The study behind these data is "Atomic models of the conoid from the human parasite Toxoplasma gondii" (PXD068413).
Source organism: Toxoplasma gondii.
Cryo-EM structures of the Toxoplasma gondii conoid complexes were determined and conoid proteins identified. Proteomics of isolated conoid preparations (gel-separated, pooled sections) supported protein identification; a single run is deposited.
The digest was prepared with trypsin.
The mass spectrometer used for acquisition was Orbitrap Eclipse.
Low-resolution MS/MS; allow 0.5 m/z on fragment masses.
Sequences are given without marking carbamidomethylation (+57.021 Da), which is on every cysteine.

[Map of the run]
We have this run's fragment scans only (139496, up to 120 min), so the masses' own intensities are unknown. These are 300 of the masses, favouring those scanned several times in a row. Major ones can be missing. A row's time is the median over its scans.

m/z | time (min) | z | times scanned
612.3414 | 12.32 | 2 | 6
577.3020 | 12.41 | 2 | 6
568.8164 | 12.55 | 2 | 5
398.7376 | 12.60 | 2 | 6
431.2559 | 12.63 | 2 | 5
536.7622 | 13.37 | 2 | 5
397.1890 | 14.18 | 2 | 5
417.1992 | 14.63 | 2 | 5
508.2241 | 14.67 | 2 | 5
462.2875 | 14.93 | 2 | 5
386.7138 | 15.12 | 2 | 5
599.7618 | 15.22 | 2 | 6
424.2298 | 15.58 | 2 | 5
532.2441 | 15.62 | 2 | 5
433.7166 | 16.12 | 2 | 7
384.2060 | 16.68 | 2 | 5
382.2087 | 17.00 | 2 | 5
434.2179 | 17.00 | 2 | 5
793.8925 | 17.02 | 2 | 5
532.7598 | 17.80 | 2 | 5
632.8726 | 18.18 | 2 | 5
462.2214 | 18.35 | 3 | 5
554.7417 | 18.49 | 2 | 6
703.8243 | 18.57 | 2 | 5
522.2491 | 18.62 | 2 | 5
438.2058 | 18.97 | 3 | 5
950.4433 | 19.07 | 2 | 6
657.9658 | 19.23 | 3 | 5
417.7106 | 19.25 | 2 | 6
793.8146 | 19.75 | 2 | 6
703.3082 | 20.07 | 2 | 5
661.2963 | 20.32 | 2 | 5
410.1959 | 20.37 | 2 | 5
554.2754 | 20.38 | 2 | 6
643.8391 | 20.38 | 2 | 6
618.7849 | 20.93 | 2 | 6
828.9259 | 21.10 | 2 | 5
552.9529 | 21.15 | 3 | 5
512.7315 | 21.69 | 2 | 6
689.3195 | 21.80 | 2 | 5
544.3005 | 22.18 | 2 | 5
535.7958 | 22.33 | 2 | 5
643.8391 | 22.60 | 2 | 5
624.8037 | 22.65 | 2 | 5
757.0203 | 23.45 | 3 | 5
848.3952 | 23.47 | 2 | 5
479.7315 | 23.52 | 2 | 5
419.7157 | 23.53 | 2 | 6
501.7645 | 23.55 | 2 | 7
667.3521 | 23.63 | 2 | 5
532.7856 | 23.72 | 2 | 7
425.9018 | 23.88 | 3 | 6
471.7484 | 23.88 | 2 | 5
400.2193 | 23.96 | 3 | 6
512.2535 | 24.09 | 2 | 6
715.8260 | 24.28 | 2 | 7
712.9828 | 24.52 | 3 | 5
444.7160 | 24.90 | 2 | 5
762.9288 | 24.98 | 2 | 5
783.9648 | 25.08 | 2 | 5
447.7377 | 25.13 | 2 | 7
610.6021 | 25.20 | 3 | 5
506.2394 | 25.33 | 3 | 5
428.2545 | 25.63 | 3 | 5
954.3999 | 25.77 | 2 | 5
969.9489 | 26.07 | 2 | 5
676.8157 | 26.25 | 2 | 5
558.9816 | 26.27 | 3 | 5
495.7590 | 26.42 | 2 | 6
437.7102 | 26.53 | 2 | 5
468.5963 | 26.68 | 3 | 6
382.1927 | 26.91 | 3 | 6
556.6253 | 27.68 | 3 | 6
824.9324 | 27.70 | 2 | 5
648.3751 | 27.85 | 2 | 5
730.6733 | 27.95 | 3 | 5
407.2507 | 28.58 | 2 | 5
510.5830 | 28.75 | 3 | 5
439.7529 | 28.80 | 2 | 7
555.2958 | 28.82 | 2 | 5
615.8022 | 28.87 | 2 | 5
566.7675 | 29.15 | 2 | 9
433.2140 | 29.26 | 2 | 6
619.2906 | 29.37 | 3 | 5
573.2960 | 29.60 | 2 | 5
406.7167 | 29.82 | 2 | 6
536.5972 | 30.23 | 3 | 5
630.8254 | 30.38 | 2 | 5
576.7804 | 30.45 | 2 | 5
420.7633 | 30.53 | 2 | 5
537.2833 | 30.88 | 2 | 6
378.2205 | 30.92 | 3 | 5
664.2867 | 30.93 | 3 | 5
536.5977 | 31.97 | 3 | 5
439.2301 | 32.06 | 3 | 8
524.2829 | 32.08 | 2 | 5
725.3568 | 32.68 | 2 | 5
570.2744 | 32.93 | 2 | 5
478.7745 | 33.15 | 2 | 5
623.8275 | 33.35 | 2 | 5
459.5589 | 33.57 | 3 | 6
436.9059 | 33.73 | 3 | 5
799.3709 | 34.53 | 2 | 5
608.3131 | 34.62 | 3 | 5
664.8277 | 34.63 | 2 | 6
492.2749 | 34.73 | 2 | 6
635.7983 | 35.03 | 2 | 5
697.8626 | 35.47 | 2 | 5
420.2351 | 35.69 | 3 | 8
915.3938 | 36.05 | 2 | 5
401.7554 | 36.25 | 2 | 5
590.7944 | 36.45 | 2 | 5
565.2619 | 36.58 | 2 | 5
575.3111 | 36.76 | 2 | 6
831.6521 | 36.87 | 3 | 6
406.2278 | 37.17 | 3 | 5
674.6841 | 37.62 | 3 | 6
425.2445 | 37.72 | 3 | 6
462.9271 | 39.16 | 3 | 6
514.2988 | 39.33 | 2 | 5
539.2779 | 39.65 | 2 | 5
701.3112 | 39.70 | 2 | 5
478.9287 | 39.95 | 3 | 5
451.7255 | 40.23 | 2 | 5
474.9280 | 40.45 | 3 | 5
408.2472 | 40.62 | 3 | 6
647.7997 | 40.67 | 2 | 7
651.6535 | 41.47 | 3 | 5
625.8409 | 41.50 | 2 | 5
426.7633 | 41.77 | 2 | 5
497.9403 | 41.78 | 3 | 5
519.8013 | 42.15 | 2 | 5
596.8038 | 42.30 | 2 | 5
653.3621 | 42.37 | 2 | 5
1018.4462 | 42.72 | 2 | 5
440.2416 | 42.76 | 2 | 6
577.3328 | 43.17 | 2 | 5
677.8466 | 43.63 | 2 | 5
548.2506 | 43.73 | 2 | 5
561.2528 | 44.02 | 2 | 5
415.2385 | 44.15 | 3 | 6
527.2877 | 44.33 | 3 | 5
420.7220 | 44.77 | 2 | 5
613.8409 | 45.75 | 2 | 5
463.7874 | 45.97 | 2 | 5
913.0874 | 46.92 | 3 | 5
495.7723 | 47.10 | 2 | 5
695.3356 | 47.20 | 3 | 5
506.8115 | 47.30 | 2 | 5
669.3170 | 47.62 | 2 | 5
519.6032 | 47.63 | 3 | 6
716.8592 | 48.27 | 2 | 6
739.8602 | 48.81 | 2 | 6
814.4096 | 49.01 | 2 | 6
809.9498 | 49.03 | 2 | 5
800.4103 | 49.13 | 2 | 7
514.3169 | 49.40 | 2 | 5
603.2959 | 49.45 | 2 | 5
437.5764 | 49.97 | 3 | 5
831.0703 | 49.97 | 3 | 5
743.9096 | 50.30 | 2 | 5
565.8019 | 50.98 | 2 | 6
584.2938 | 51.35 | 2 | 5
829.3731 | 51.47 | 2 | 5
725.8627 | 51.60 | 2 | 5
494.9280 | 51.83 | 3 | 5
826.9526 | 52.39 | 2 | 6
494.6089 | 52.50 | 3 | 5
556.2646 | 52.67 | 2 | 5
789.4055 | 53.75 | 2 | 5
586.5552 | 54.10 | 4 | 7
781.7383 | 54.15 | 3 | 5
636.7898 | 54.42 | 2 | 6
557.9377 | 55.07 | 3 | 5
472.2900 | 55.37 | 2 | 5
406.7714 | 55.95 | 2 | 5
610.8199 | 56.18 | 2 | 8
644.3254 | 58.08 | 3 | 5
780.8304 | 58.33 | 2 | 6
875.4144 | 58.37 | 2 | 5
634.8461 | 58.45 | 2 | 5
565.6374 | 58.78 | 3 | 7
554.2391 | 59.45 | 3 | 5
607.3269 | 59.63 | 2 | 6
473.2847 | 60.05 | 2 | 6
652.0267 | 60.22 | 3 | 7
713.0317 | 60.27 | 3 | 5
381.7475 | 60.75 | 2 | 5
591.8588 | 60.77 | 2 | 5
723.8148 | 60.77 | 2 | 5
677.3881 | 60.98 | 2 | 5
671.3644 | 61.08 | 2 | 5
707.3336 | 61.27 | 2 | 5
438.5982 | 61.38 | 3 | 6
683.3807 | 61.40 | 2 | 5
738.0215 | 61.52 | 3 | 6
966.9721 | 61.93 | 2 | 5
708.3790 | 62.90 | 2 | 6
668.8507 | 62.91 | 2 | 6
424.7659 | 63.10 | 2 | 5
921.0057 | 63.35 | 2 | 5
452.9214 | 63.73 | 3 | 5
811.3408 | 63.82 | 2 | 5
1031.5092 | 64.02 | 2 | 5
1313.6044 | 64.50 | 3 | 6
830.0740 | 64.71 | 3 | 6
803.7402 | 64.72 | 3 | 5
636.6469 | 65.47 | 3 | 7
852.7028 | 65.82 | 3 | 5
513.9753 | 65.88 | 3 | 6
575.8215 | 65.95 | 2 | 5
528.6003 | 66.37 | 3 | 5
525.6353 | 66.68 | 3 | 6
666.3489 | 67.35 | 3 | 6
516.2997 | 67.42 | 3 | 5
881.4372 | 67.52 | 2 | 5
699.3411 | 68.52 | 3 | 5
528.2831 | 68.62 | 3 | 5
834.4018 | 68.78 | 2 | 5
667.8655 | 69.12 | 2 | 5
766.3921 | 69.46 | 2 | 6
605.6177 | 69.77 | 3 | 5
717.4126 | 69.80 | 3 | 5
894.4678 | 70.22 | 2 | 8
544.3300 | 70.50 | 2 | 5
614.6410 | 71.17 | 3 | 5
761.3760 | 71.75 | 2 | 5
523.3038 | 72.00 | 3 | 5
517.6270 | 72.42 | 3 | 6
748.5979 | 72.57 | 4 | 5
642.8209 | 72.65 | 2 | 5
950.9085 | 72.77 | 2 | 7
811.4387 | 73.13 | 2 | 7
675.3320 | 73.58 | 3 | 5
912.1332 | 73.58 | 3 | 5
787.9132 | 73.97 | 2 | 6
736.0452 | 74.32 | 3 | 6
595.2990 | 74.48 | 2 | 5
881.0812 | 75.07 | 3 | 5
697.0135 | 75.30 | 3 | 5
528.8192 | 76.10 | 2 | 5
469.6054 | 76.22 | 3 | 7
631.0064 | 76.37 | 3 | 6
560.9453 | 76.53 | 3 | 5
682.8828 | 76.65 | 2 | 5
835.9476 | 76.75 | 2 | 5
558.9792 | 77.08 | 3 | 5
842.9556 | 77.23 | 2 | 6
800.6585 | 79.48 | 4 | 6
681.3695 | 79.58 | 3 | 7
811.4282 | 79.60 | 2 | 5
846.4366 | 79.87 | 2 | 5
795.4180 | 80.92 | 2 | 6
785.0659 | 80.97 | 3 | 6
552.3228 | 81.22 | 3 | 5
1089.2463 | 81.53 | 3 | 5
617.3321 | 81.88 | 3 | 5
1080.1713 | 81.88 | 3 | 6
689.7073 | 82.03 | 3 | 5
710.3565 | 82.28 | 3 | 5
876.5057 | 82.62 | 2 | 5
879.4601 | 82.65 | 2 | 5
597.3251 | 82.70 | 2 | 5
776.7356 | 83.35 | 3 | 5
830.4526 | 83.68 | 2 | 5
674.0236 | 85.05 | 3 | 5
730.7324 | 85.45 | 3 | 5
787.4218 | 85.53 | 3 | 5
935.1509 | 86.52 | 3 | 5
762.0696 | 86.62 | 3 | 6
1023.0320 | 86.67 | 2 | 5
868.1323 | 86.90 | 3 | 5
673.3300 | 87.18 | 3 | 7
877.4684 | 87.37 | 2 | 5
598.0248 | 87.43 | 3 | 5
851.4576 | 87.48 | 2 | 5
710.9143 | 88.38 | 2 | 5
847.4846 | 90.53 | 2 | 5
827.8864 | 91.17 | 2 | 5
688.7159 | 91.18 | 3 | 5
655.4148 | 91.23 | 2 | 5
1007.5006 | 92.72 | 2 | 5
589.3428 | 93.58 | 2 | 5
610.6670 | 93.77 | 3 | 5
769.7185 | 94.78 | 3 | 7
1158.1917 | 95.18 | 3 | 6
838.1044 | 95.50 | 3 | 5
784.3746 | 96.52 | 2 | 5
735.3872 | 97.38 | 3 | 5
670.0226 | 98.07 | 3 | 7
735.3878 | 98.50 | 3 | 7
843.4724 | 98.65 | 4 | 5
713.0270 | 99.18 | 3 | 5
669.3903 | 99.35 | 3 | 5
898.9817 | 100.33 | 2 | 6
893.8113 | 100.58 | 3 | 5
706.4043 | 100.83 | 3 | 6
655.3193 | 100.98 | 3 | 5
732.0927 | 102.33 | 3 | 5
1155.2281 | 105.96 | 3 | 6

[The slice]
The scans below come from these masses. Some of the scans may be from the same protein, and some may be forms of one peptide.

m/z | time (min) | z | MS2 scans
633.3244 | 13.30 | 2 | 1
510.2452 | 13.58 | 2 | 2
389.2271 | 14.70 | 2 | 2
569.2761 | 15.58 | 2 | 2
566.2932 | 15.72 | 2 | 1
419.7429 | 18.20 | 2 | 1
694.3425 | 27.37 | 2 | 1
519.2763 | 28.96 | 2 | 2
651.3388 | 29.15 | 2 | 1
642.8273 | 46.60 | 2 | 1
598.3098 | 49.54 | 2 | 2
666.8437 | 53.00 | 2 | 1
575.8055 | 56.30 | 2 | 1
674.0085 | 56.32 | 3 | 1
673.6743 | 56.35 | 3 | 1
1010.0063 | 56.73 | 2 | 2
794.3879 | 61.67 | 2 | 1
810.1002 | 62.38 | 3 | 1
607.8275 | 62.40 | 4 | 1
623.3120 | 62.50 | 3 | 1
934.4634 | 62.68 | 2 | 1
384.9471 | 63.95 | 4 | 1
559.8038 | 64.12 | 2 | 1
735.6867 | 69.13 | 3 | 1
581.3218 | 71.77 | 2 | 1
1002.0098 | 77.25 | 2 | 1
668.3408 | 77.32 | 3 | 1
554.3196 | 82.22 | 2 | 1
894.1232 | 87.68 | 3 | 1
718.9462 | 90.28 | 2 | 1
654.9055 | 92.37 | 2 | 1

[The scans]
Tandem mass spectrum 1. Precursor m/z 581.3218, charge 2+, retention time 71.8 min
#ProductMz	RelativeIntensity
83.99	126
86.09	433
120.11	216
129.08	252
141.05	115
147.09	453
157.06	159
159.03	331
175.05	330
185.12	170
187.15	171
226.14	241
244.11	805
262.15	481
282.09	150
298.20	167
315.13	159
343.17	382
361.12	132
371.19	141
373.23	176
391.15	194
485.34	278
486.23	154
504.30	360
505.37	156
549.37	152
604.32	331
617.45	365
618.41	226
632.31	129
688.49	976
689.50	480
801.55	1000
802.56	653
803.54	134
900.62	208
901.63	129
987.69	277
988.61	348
Candidates:
1. SSSVLAILEDK - very strong
From: Myosin E (TGME49_239560, A0A125YIV9)
Annotated peaks: 86.09 imm(L/I); 129.08 y1-H2O; 147.09 a2 or y1; 157.06 b2-H2O; 175.05 b2; 244.11 b3-H2O; 262.15 b3 or y2; 343.17 b4-H2O; 361.12 b4; 373.23 y3-H2O; 391.15 y3; 485.34 y9-H2O 2+; 504.30 y4; 505.37 y4 isotope; 617.45 y5; 688.49 y6; 689.50 y6 isotope; 801.55 y7; 802.56 y7 isotope; 900.62 y8; 901.63 y8 isotope; 987.69 y9

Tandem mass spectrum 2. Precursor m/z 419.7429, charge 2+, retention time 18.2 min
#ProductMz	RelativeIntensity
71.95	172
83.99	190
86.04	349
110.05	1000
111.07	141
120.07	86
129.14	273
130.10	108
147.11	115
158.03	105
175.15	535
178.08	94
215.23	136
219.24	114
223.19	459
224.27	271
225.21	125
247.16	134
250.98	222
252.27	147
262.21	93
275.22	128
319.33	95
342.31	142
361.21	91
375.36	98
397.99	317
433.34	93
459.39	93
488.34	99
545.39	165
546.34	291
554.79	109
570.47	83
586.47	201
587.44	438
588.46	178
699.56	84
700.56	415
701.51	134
Candidates:
1. HLAELQK - weak
From: Acyltransferase domain-containing protein (TGME49_297640, S8FEE8), if the peptide is right
Annotated peaks: 86.04 imm(L/I); 129.14 y1-H2O; 147.11 y1; 223.19 a2; 275.22 y2; 433.34 b4-H2O; 546.34 b5-H2O; 701.51 y6

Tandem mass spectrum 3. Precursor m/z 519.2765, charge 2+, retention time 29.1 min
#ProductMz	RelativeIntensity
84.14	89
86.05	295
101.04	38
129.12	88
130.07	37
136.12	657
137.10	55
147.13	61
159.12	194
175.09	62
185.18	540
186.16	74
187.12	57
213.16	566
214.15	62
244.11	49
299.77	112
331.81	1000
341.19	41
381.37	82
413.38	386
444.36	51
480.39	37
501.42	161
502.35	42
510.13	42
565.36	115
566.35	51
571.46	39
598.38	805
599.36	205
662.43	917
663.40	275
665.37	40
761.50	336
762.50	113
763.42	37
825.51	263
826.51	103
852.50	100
Candidates:
1. VLYPGM(ox)VSR - very strong
From: 3-ketoacyl-CoA reductase, putative (TGME49_271888, S8F1P4)
Annotated peaks: 86.05 imm(L/I); 136.12 imm(Y); 175.09 y1; 185.18 a2; 213.16 b2; 244.11 y2-H2O; 331.81 y6 2+; 413.38 y7 2+; 565.36 y5; 566.35 y5 isotope; 662.43 y6; 663.40 y6 isotope; 825.51 y7; 826.51 y7 isotope

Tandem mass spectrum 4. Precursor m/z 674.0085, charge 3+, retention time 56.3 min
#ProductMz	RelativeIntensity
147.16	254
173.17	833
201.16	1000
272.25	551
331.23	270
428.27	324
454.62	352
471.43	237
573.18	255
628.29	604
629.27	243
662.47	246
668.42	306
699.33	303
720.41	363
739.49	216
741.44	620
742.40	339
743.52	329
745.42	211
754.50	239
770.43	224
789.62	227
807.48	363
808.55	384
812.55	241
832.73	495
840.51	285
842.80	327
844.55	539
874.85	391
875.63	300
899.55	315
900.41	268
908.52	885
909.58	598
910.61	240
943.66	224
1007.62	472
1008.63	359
Candidates:
1. SLAPGGTDEAIVTSM(ox)NQALK via the M+1 peak - very strong
From: Myosin E (TGME49_239560, A0A125YIV9)
Annotated peaks: 147.16 y1; 173.17 a2; 201.16 b2; 272.25 b3; 331.23 y3; 699.33 b8; 720.41 y6; 807.48 y7; 874.85 y17 2+; 899.55 b10; 908.52 y8; 909.58 y8 isotope; 1007.62 y9; 1008.63 y9 isotope

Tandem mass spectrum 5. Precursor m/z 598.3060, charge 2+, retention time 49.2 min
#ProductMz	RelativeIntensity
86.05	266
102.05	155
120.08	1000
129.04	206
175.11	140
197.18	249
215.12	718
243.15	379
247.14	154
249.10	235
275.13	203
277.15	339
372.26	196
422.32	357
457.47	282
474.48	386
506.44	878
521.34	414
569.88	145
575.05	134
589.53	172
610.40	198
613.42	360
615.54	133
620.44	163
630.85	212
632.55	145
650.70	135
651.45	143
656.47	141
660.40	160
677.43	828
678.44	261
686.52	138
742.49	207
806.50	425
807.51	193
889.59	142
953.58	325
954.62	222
Candidates:
1. ELFEGVVM(ox)QK - very strong
From: Myosin E (TGME49_239560, A0A125YIV9)
Annotated peaks: 86.05 imm(L/I); 102.05 a1; 120.08 imm(F); 215.12 a2; 243.15 b2; 275.13 y2; 372.26 b3-H2O; 422.32 y3; 521.34 y4; 589.53 precursor-H2O 2+; 620.44 y5; 660.40 y6-NH3; 677.43 y6; 678.44 y6 isotope; 806.50 y7; 807.51 y7 isotope; 953.58 y8; 954.62 y8 isotope

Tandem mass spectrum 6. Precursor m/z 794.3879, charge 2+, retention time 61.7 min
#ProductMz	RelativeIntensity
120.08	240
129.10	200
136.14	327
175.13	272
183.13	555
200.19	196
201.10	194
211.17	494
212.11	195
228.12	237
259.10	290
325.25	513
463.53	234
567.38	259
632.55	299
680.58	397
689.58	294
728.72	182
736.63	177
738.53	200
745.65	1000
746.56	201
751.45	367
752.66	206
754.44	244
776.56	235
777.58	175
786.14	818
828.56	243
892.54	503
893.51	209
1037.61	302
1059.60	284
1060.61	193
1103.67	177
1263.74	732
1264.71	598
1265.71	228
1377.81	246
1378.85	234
Candidates:
1. PINPEGGFETELER - strong
From: STEEP1 domain-containing protein (TGME49_222130, S8GTZ6)
Annotated peaks: 120.08 imm(F); 175.13 y1; 183.13 a2; 211.17 b2; 325.25 b3; 632.55 y11 2+; 680.58 y12-H2O 2+; 689.58 y12 2+; 776.56 y6; 1037.61 y9; 1263.74 y11; 1264.71 y11 isotope; 1377.81 y12; 1378.85 y12 isotope

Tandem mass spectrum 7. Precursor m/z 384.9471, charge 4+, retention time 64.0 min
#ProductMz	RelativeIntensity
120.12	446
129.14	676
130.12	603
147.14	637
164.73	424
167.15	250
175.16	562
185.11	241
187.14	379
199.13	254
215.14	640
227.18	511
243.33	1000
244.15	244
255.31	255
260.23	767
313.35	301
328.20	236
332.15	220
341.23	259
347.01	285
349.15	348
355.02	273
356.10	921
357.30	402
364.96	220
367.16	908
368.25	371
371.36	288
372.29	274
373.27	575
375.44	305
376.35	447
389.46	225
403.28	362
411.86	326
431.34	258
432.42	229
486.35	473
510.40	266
Candidates: unidentified

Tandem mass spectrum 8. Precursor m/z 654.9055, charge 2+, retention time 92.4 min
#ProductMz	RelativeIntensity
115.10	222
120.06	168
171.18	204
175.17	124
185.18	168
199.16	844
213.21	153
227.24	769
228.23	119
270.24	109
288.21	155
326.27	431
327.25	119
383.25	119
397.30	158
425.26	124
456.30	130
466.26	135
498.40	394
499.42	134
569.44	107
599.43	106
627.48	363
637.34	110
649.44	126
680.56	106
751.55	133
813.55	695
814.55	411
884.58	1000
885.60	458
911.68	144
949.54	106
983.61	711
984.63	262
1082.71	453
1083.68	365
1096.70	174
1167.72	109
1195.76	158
Candidates:
1. LIVVAWEPLIR - very strong
From: Myosin E (TGME49_239560, A0A125YIV9)
Annotated peaks: 175.17 y1; 199.16 a2; 227.24 b2; 270.24 y2-H2O; 288.21 y2; 326.27 b3; 383.25 y3-H2O; 397.30 a4; 425.26 b4; 498.40 y4; 499.42 y4 isotope; 627.48 y5; 813.55 y6; 814.55 y6 isotope; 884.58 y7; 885.60 y7 isotope; 983.61 y8; 984.63 y8 isotope; 1082.71 y9; 1083.68 y9 isotope; 1195.76 y10

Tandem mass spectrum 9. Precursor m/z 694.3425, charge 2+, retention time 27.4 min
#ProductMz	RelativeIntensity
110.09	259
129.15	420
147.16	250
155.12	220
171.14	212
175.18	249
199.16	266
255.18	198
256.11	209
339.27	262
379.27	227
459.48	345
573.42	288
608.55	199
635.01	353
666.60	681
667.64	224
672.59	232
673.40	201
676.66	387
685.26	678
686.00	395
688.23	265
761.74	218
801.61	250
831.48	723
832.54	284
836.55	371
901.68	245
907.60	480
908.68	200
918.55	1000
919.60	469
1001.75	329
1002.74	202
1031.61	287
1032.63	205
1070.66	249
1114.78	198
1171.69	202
Candidates:
1. GPTTISPYCVHR - very strong
From: 3-ketoacyl-CoA reductase, putative (TGME49_271888, S8F1P4)
Annotated peaks: 110.09 imm(H); 155.12 b2; 175.18 y1; 256.11 b3; 339.27 b4-H2O; 608.55 y10-H2O 2+; 685.26 precursor-H2O 2+; 831.48 y6; 832.54 y6 isotope; 918.55 y7; 919.60 y7 isotope; 1031.61 y8; 1032.63 y8 isotope

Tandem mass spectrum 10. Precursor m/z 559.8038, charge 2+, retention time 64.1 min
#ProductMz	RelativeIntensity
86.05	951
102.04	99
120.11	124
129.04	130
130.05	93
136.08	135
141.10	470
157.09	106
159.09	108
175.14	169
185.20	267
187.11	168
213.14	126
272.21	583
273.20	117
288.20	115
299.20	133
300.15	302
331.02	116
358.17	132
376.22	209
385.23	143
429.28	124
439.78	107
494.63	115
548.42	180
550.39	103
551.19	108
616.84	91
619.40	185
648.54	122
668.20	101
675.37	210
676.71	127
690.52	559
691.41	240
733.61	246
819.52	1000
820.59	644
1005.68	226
Candidates:
1. IWEAAYLPR - very strong
From: 3-ketoacyl-CoA reductase, putative (TGME49_271888, S8F1P4)
Annotated peaks: 136.08 imm(Y); 157.09 y1-H2O; 159.09 imm(W); 175.14 y1; 272.21 y2 or a2; 300.15 b2; 385.23 y3; 429.28 b3; 548.42 y4; 619.40 y5; 690.52 y6; 691.41 y6 isotope; 819.52 y7; 820.59 y7 isotope; 1005.68 y8

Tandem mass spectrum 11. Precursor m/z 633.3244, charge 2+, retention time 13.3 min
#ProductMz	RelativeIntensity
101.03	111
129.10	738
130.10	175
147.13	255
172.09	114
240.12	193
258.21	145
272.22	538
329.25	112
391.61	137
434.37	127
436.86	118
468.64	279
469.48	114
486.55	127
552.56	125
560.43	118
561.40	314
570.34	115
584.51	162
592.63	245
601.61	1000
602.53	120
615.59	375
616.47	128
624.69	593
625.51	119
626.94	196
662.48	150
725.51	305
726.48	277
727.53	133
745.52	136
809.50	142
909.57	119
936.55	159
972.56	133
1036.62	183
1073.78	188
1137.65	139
Candidates:
1. KTNLM(ox)TPSTEK - very strong
From: 3-ketoacyl-CoA reductase, putative (TGME49_271888, S8F1P4)
Annotated peaks: 129.10 y1-H2O; 147.13 y1; 258.21 y2-H2O; 272.22 y5-H2O 2+; 560.43 b10 2+ or y10-H2O 2+; 561.40 y5; 624.69 precursor-H2O 2+; 662.48 y6; 809.50 y7; 972.56 b9-H2O; 1036.62 y9; 1137.65 y10

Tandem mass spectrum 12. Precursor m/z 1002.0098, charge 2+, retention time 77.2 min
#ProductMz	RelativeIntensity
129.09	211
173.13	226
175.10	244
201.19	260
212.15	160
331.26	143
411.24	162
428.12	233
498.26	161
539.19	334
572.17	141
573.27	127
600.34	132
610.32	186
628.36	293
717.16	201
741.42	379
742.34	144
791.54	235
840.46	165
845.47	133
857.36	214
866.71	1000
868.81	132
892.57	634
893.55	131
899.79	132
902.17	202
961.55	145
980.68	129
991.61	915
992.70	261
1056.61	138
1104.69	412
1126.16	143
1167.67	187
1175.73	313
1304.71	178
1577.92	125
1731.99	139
Candidates:
1. SLAPGGTDEAIVTSMNQALK - very strong
From: Myosin E (TGME49_239560, A0A125YIV9)
Annotated peaks: 129.09 y1-H2O; 173.13 a2; 201.19 b2; 331.26 y3; 791.54 y7; 866.71 y17 2+; 892.57 y8; 893.55 y8 isotope; 902.17 y18 2+; 991.61 y9; 992.70 y9 isotope; 1104.69 y10; 1175.73 y11; 1304.71 y12; 1577.92 y15; 1731.99 y17

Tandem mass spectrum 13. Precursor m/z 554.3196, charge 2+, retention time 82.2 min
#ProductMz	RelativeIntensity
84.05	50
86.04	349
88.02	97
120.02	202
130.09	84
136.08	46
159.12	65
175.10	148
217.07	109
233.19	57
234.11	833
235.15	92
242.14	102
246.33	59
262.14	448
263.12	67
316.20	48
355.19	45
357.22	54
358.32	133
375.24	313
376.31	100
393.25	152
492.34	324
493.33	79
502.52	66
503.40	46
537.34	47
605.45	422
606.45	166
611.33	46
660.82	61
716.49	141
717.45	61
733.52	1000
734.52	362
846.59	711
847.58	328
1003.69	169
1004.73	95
Candidates:
1. NFIQIVFAR - very strong
From: Myosin E (TGME49_239560, A0A125YIV9)
Annotated peaks: 86.04 imm(L/I); 120.02 imm(F); 175.10 y1; 234.11 a2; 246.33 y2; 262.14 b2; 357.22 b3-H2O; 375.24 b3; 376.31 b3 isotope; 393.25 y3; 492.34 y4; 493.33 y4 isotope; 605.45 y5; 606.45 y5 isotope; 716.49 y6-NH3; 717.45 y6-NH3 isotope; 733.52 y6; 734.52 y6 isotope; 846.59 y7; 847.58 y7 isotope

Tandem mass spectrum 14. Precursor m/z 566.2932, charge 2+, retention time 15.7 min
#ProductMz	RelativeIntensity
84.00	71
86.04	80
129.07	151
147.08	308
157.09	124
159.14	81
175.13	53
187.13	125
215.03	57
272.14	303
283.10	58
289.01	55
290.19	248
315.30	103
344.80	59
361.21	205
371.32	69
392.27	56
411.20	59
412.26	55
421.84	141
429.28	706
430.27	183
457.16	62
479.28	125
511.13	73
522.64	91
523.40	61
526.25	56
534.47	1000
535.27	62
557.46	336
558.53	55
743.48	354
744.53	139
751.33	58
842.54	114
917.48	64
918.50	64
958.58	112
Candidates:
1. SSDVWKPGQK - very strong
From: Myosin E (TGME49_239560, A0A125YIV9)
Annotated peaks: 129.07 y1-H2O; 147.08 a2 or y1; 157.09 b2-H2O; 159.14 imm(W); 175.13 b2; 272.14 b3-H2O; 290.19 b3; 315.30 y3-NH3; 361.21 a4; 371.32 b4-H2O; 411.20 y4-H2O; 421.84 y7 2+; 429.28 y4; 430.27 y4 isotope; 479.28 y8 2+; 743.48 y6; 744.53 y6 isotope; 842.54 y7

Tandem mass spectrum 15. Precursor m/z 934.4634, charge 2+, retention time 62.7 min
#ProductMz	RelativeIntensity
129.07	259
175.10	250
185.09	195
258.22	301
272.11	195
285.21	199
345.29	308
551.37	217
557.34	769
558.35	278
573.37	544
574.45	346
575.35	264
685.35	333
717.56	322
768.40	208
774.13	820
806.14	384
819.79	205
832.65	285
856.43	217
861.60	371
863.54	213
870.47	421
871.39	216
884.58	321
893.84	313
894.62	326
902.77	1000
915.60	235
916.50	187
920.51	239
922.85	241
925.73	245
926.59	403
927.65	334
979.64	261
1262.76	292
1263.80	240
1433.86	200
Candidates:
1. WALGNTM(ox)VFM(ox)KPDAVR - strong
From: Myosin E (TGME49_239560, A0A125YIV9)
Annotated peaks: 175.10 y1; 258.22 b2; 345.29 y3; 557.34 y5; 558.35 y5 isotope; 685.35 y6; 806.14 y14 2+; 832.65 y7 or y15-H2O 2+; 925.73 precursor-H2O 2+; 979.64 y8

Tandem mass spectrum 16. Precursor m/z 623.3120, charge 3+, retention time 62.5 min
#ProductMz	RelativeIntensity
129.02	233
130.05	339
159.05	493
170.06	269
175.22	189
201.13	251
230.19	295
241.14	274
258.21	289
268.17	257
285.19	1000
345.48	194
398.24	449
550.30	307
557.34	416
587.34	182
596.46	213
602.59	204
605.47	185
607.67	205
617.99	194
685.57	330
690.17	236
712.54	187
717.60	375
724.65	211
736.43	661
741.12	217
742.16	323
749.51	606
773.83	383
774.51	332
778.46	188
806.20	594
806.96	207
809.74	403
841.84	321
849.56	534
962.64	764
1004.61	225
The same neutral mass as scan 15, in a different charge state and at about the same time. Shared peaks include scan 15's b2, y1, y3, y5, y6 and y14 2+.
Candidates:
1. WALGNTM(ox)VFM(ox)KPDAVR - very strong
From: Myosin E (TGME49_239560, A0A125YIV9)
Annotated peaks: 159.05 imm(W); 175.22 y1; 230.19 a2; 258.21 b2; 345.48 y3; 557.34 y5; 685.57 y6; 749.51 y13 2+; 806.20 y14 2+; 841.84 y15 2+

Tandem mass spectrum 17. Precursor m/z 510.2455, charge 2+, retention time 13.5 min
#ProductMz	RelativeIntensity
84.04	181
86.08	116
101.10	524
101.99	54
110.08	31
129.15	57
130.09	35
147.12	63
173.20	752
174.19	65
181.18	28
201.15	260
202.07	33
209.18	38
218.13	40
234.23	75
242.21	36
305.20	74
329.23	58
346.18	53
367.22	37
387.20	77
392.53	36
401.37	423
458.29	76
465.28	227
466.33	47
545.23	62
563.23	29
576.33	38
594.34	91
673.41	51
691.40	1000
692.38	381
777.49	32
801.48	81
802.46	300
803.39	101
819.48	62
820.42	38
Candidates:
1. SLQPECASK - very strong
From: 3-ketoacyl-CoA reductase, putative (TGME49_271888, S8F1P4)
Annotated peaks: 86.08 imm(L/I); 129.15 y1-H2O; 147.12 y1; 173.20 a2; 201.15 b2; 234.23 y2; 305.20 y3; 329.23 b3; 346.18 y6 2+; 401.37 y7-H2O 2+; 465.28 y4; 466.33 y4 isotope; 576.33 y5-H2O; 594.34 y5; 673.41 y6-H2O; 691.40 y6; 692.38 y6 isotope; 801.48 y7-H2O; 802.46 y7-NH3; 803.39 y7-NH3 isotope; 819.48 y7; 820.42 y7 isotope

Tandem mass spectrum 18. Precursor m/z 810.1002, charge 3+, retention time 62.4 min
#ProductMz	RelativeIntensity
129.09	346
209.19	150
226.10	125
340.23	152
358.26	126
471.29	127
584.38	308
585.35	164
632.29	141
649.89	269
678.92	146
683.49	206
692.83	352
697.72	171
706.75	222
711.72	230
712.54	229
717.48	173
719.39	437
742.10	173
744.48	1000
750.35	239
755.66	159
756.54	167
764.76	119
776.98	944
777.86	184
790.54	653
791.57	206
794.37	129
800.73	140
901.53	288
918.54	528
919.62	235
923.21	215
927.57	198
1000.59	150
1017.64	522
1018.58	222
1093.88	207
Candidates:
1. NKDLLKPELCSIVQASSNNVAK - very strong
From: Myosin E (TGME49_239560, A0A125YIV9)
Annotated peaks: 129.09 y1-H2O; 226.10 b2-NH3; 340.23 b3-H2O; 358.26 b3; 471.29 b4; 584.38 b5; 632.29 y6; 649.89 b11 2+; 706.75 b12 2+; 719.39 y7; 790.54 y8; 901.53 y9-NH3; 918.54 y9; 919.62 y9 isotope; 923.21 y17 2+; 1000.59 y10-NH3; 1017.64 y10; 1018.58 y10 isotope; 1093.88 y20 2+

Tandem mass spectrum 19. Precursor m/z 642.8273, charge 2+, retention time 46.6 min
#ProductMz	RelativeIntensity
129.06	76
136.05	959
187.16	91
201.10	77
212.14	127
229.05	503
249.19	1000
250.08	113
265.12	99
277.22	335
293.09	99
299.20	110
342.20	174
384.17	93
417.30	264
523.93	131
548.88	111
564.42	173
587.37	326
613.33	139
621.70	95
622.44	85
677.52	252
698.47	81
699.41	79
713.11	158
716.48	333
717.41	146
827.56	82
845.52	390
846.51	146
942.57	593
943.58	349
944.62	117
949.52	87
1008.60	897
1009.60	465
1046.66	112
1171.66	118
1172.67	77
Candidates:
1. LYYEEGIGNVK - very strong
From: Myosin E (TGME49_239560, A0A125YIV9)
Annotated peaks: 129.06 y1-H2O; 136.05 imm(Y); 249.19 a2; 277.22 b2; 342.20 y3-H2O; 417.30 y4; 587.37 y6; 698.47 y7-H2O or b5; 716.48 y7; 717.41 y7 isotope; 827.56 y8-H2O; 845.52 y8; 846.51 y8 isotope; 1008.60 y9; 1009.60 y9 isotope; 1171.66 y10; 1172.67 y10 isotope

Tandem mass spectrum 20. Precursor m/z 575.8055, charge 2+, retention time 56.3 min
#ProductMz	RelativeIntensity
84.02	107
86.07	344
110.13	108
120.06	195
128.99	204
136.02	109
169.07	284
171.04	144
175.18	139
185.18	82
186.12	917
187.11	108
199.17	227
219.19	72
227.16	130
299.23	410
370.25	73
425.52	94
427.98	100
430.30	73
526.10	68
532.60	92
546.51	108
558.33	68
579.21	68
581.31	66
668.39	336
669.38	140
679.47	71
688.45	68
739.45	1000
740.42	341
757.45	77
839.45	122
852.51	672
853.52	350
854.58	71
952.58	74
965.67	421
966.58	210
Candidates:
1. GQLIASQFMR - very strong
From: Myosin E (TGME49_239560, A0A125YIV9)
Annotated peaks: 86.07 imm(L/I); 120.06 imm(F); 169.07 b2-NH3; 175.18 y1; 186.12 b2; 299.23 b3; 370.25 y6 2+; 581.31 y4; 668.39 y5; 669.38 y5 isotope; 739.45 y6; 740.42 y6 isotope; 852.51 y7; 853.52 y7 isotope; 965.67 y8; 966.58 y8 isotope

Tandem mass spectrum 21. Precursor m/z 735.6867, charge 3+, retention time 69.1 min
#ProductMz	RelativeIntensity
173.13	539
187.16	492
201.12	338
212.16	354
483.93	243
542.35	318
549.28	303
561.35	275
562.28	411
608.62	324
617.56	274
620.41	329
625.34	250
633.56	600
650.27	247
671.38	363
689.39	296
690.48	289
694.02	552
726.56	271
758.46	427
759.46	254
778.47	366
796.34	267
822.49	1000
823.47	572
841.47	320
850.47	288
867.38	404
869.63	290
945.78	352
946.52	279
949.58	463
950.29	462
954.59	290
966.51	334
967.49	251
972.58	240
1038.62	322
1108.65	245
Candidates:
1. TIGDQQIESPNSLSDALM(ox)NR - strong
From: Myosin E (TGME49_239560, A0A125YIV9)
Annotated peaks: 187.16 a2; 549.28 y4; 617.56 y11 2+; 620.41 y5; 625.34 b6-H2O; 822.49 y7; 823.47 y7 isotope; 950.29 b18-H2O 2+; 954.59 b9-H2O; 972.58 b9

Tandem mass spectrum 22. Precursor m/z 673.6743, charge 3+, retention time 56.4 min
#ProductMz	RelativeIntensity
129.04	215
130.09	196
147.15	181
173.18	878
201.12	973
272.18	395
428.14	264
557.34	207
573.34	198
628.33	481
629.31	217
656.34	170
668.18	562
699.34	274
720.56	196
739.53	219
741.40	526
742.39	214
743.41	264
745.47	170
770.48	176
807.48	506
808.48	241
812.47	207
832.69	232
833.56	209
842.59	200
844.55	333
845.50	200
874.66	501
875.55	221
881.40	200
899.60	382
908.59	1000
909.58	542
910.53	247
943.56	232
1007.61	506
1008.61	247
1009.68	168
Against scan 12, the neutral mass is about 16.00 Da heavier. Recurring here: that scan's b2. Moved by the same mass, divided by the ion's charge: that scan's y7 to 807.48, y8 to 908.59, y9 to 1007.61, y17 2+ to 874.66.
Candidates:
1. SLAPGGTDEAIVTSM(ox)NQALK - very strong
From: Myosin E (TGME49_239560, A0A125YIV9)
Annotated peaks: 147.15 y1; 173.18 a2; 201.12 b2; 272.18 b3; 573.34 y5; 699.34 b8; 720.56 y6; 807.48 y7; 808.48 y7 isotope; 874.66 y17 2+; 881.40 b10-H2O; 899.60 b10; 908.59 y8; 909.58 y8 isotope; 1007.61 y9; 1008.61 y9 isotope

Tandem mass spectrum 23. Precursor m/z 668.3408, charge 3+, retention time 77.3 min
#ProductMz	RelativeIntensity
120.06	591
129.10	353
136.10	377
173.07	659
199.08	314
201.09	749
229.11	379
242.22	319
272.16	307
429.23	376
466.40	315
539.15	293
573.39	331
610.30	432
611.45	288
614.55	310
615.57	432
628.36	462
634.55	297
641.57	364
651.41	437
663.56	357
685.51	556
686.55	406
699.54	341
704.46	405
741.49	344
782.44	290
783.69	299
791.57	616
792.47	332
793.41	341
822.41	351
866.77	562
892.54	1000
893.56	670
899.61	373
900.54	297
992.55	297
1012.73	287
Same neutral mass as scan 12, in a different charge state and at about the same time. Shared peaks include scan 12's b2, y7, y8 and y17 2+.
Candidates:
1. SLAPGGTDEAIVTSMNQALK - strong
From: Myosin E (TGME49_239560, A0A125YIV9)
Annotated peaks: 201.09 b2; 242.22 y2-H2O or b6 2+; 272.16 b3; 573.39 y5; 641.57 b14-H2O 2+; 699.54 b8; 704.46 y6; 791.57 y7; 792.47 y7 isotope; 866.77 y17 2+; 892.54 y8; 893.56 y8 isotope; 899.61 b10; 1012.73 b11

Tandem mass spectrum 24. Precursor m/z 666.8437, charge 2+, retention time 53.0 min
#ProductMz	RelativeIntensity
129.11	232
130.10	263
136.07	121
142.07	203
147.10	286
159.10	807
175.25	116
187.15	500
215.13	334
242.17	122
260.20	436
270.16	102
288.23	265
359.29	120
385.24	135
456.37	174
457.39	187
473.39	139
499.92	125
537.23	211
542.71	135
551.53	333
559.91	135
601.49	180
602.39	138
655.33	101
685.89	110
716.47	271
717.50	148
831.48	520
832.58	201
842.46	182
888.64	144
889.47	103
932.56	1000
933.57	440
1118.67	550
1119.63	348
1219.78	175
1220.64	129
Candidates:
1. ITWTDNENVIK - very strong
From: Myosin E (TGME49_239560, A0A125YIV9)
Annotated peaks: 129.11 y1-H2O; 130.10 y1-NH3; 147.10 y1; 159.10 imm(W); 187.15 a2; 215.13 b2; 242.17 y2-H2O; 260.20 y2; 359.29 y3; 456.37 y4-NH3; 473.39 y4; 559.91 y9 2+; 601.49 y10-H2O 2+; 716.47 y6; 717.50 y6 isotope; 831.48 y7; 832.58 y7 isotope; 842.46 b7-H2O; 932.56 y8; 933.57 y8 isotope; 1118.67 y9; 1119.63 y9 isotope; 1219.78 y10; 1220.64 y10 isotope

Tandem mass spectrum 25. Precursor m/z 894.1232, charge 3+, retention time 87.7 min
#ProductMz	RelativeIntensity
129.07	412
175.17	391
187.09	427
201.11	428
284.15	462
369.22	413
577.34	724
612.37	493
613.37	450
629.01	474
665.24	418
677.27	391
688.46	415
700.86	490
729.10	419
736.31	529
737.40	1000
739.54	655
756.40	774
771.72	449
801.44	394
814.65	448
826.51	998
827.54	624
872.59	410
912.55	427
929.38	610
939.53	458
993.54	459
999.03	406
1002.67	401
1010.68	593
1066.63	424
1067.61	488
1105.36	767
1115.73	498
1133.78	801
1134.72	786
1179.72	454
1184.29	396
Candidates:
1. TLSLGPQESNSVDAAAEALSGLSLHGR - strong
From: Uncharacterized protein (TGME49_253910, S8GIT6)
Annotated peaks: 175.17 y1; 369.22 y3; 665.24 b13 2+; 677.27 y14 2+; 736.31 b15 2+; 737.40 y22 3+; 739.54 y7; 756.40 y23 3+; 771.72 b16 2+; 826.51 y8 or b8; 939.53 y9; 1010.68 y10; 1105.36 y22 2+; 1133.78 y23 2+

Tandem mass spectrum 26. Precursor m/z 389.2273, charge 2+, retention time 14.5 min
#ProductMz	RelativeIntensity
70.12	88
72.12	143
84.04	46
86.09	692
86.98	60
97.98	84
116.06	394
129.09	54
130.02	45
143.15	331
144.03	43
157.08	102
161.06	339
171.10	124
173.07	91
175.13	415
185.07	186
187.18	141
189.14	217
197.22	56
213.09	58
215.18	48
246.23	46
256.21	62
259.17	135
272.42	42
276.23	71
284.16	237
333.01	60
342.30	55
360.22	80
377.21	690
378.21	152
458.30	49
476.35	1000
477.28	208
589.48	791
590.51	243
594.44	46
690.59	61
Candidates:
1. STLVTTR - very strong
From: 3-ketoacyl-CoA reductase, putative (TGME49_271888, S8F1P4)
Annotated peaks: 72.12 imm(V); 86.09 imm(L/I); 157.08 y1-H2O; 161.06 a2; 171.10 b2-H2O; 175.13 y1; 189.14 b2; 259.17 y2-NH3; 276.23 y2; 284.16 b3-H2O; 360.22 y3-NH3; 377.21 y3; 378.21 y3 isotope; 458.30 y4-H2O; 476.35 y4; 477.28 y4 isotope; 589.48 y5; 590.51 y5 isotope; 690.59 y6

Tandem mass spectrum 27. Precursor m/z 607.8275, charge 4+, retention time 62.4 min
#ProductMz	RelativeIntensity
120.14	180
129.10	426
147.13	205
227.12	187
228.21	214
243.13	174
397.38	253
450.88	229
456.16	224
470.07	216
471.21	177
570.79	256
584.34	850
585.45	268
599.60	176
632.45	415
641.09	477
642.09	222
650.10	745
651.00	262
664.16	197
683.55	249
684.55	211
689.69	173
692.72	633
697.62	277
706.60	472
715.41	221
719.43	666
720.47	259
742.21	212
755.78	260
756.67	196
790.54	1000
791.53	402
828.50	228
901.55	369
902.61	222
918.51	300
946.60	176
The same neutral mass as scan 18, in a different charge state and at about the same time. The peaks in common include that scan's b5, b11 2+, b12 2+, y6, y7, y8 and y9.
Candidates:
1. NKDLLKPELCSIVQASSNNVAK - very strong
From: Myosin E (TGME49_239560, A0A125YIV9)
Annotated peaks: 129.10 y1-H2O; 147.13 y1; 243.13 b2; 470.07 b8 2+; 570.79 b15 3+; 584.34 b5; 585.45 b5 isotope; 632.45 y6; 641.09 b11-H2O 2+; 650.10 b11 2+; 689.69 y13 2+; 697.62 b12-H2O 2+; 706.60 b12 2+; 719.43 y7; 720.47 y7 isotope; 790.54 y8; 791.53 y8 isotope; 918.51 y9

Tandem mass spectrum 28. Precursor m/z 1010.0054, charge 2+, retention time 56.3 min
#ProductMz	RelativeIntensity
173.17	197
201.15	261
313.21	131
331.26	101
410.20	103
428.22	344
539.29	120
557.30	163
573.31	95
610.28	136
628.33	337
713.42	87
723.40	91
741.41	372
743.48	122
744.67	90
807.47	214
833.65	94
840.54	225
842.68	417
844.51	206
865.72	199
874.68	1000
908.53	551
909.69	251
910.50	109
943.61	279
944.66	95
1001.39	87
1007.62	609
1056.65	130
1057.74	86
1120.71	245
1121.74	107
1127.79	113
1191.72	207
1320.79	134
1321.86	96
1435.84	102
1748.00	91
The same neutral mass as scan 22, in a different charge state and at about the same time. The peaks in common include that scan's b2, y5, y7, y8, y9 and y17 2+.
Candidates:
1. SLAPGGTDEAIVTSM(ox)NQALK - very strong
From: Myosin E (TGME49_239560, A0A125YIV9)
Annotated peaks: 173.17 a2; 201.15 b2; 313.21 y3-H2O; 331.26 y3; 573.31 y5; 807.47 y7; 865.72 y17-H2O 2+; 874.68 y17 2+; 908.53 y8; 909.69 y8 isotope; 1001.39 precursor-H2O 2+; 1007.62 y9; 1120.71 y10; 1121.74 y10 isotope; 1191.72 y11; 1320.79 y12; 1321.86 y12 isotope; 1435.84 y13; 1748.00 y17

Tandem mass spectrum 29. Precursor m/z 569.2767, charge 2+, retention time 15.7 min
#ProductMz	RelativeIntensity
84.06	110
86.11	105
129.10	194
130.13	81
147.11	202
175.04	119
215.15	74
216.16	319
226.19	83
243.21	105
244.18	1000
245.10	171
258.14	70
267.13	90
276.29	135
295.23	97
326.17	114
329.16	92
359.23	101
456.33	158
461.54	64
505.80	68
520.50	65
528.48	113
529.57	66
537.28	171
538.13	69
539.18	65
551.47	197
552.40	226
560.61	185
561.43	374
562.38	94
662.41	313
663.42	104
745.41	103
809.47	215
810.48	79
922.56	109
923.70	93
Against scan 11, this peptide measures about 128.10 Da lighter. The peaks in common include that scan's y1, y5, y6 and y7.
Candidates:
1. TNLM(ox)TPSTEK - very strong
From: 3-ketoacyl-CoA reductase, putative (TGME49_271888, S8F1P4)
Annotated peaks: 86.11 imm(L/I); 129.10 y1-H2O; 147.11 y1; 216.16 b2; 258.14 y2-H2O; 276.29 y2; 329.16 b3; 359.23 y3-H2O; 560.61 precursor-H2O 2+; 561.43 y5; 562.38 y5 isotope; 662.41 y6; 663.42 y6 isotope; 809.47 y7; 810.48 y7 isotope; 922.56 y8

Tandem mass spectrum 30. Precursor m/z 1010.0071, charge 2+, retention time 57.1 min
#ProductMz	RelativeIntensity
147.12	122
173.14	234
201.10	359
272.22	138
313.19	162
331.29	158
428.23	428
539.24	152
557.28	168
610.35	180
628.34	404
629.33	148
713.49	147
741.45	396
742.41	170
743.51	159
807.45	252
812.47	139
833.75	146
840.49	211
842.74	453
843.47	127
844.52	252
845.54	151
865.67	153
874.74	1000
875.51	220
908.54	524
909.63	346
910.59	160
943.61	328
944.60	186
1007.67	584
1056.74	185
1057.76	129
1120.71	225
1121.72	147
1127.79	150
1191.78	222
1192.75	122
The same neutral mass as scan 22, at another charge. Shared peaks include that scan's b2, b3, y1, y7, y8, y9 and y17 2+.
Candidates:
1. SLAPGGTDEAIVTSM(ox)NQALK - strong
From: Myosin E (TGME49_239560, A0A125YIV9)
Annotated peaks: 147.12 y1; 173.14 a2; 201.10 b2; 272.22 b3; 331.29 y3; 807.45 y7; 865.67 y17-H2O 2+; 874.74 y17 2+; 908.54 y8; 909.63 y8 isotope; 1007.67 y9; 1120.71 y10; 1121.72 y10 isotope; 1191.78 y11; 1192.75 y11 isotope

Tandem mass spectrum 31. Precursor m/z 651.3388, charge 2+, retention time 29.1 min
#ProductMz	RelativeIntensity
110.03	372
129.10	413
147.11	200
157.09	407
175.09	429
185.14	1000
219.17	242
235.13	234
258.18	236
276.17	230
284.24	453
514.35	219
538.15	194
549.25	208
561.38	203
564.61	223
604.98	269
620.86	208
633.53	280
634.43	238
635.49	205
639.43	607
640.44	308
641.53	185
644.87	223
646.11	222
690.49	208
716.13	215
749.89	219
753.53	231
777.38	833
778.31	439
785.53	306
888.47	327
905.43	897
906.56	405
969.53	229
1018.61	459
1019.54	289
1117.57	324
Candidates:
1. ALVLQSEEEQR - very strong
From: Uncharacterized protein (TGME49_253910, S8GIT6)
Annotated peaks: 157.09 a2 or y1-H2O; 175.09 y1; 185.14 b2; 284.24 b3; 561.38 y4; 690.49 y5; 777.38 y6; 778.31 y6 isotope; 905.43 y7; 906.56 y7 isotope; 1018.61 y8; 1019.54 y8 isotope; 1117.57 y9

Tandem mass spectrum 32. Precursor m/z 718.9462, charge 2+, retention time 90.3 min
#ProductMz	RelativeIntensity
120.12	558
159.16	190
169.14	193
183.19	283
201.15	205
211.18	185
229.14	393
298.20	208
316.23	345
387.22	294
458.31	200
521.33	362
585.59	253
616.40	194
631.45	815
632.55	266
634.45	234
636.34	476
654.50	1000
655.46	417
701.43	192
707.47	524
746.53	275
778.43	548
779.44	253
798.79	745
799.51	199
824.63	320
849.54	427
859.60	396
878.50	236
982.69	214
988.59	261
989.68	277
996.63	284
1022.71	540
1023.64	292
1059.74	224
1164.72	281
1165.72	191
Candidates:
1. VELLSAPVVGLALR - weak
From: Acyltransferase domain-containing protein (TGME49_297640, S8FEE8), if the peptide is right
Annotated peaks: 201.15 a2; 211.18 b2-H2O; 229.14 b2; 824.63 y8; 878.50 y9-NH3; 982.69 y10

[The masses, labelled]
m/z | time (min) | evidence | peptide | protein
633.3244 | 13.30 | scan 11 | KTNLM(ox)TPSTEK | 3-ketoacyl-CoA reductase, putative (S8F1P4)
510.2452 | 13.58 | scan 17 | SLQPECASK | 3-ketoacyl-CoA reductase, putative (S8F1P4)
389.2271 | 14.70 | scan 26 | STLVTTR | 3-ketoacyl-CoA reductase, putative (S8F1P4)
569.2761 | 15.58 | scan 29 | TNLM(ox)TPSTEK | 3-ketoacyl-CoA reductase, putative (S8F1P4)
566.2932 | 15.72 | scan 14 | SSDVWKPGQK | Myosin E (A0A125YIV9)
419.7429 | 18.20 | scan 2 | HLAELQK (uncertain) | Acyltransferase domain-containing protein (S8FEE8), if the peptide is right
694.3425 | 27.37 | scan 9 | GPTTISPYCVHR | 3-ketoacyl-CoA reductase, putative (S8F1P4)
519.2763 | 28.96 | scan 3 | VLYPGM(ox)VSR | 3-ketoacyl-CoA reductase, putative (S8F1P4)
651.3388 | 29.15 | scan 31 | ALVLQSEEEQR | Uncharacterized protein (S8GIT6)
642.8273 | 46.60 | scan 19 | LYYEEGIGNVK | Myosin E (A0A125YIV9)
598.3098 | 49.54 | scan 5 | ELFEGVVM(ox)QK | Myosin E (A0A125YIV9)
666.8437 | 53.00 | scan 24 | ITWTDNENVIK | Myosin E (A0A125YIV9)
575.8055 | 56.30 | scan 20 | GQLIASQFMR | Myosin E (A0A125YIV9)
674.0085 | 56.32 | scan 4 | SLAPGGTDEAIVTSM(ox)NQALK via the M+1 peak | Myosin E (A0A125YIV9)
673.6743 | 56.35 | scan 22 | SLAPGGTDEAIVTSM(ox)NQALK | Myosin E (A0A125YIV9)
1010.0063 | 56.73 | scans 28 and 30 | SLAPGGTDEAIVTSM(ox)NQALK | Myosin E (A0A125YIV9)
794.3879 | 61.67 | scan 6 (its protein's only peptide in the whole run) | PINPEGGFETELER | STEEP1 domain-containing protein (S8GTZ6) (rests on one peptide)
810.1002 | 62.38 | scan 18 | NKDLLKPELCSIVQASSNNVAK | Myosin E (A0A125YIV9)
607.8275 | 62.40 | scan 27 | NKDLLKPELCSIVQASSNNVAK | Myosin E (A0A125YIV9)
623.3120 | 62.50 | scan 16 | WALGNTM(ox)VFM(ox)KPDAVR | Myosin E (A0A125YIV9)
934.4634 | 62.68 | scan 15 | WALGNTM(ox)VFM(ox)KPDAVR | Myosin E (A0A125YIV9)
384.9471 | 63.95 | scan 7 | no label | -
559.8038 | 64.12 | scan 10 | IWEAAYLPR | 3-ketoacyl-CoA reductase, putative (S8F1P4)
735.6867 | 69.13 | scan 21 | TIGDQQIESPNSLSDALM(ox)NR | Myosin E (A0A125YIV9)
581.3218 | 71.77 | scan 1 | SSSVLAILEDK | Myosin E (A0A125YIV9)
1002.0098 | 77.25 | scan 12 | SLAPGGTDEAIVTSMNQALK | Myosin E (A0A125YIV9)
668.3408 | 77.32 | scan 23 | SLAPGGTDEAIVTSMNQALK | Myosin E (A0A125YIV9)
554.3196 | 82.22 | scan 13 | NFIQIVFAR | Myosin E (A0A125YIV9)
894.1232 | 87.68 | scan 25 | TLSLGPQESNSVDAAAEALSGLSLHGR | Uncharacterized protein (S8GIT6)
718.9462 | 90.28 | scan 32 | VELLSAPVVGLALR (uncertain) | Acyltransferase domain-containing protein (S8FEE8), if the peptide is right
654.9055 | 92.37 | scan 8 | LIVVAWEPLIR | Myosin E (A0A125YIV9)

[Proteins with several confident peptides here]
- Scans 1, 4, 5, 8, 12, 13, 14, 15, 16, 18, 19, 20, 21, 22, 23, 24, 27, 28 and 30: 12 peptides of Myosin E (TGME49_239560, A0A125YIV9). These scans cover residues 425-444, 508-516, 520-541, 547-587, 613-644, 650-659, 760-775 and 783-793 of its 830 residues.
- Scans 3, 9, 10, 11, 17, 26 and 29: 7 peptides of 3-ketoacyl-CoA reductase, putative (TGME49_271888, S8F1P4). These scans cover residues 181-196, 233-241, 262-272, 288-299 and 312-320 of its 342 residues.
- Scans 25 and 31: 2 peptides of Uncharacterized protein (TGME49_253910, S8GIT6). These scans cover residues 596-622 and 754-764 of its 887 residues.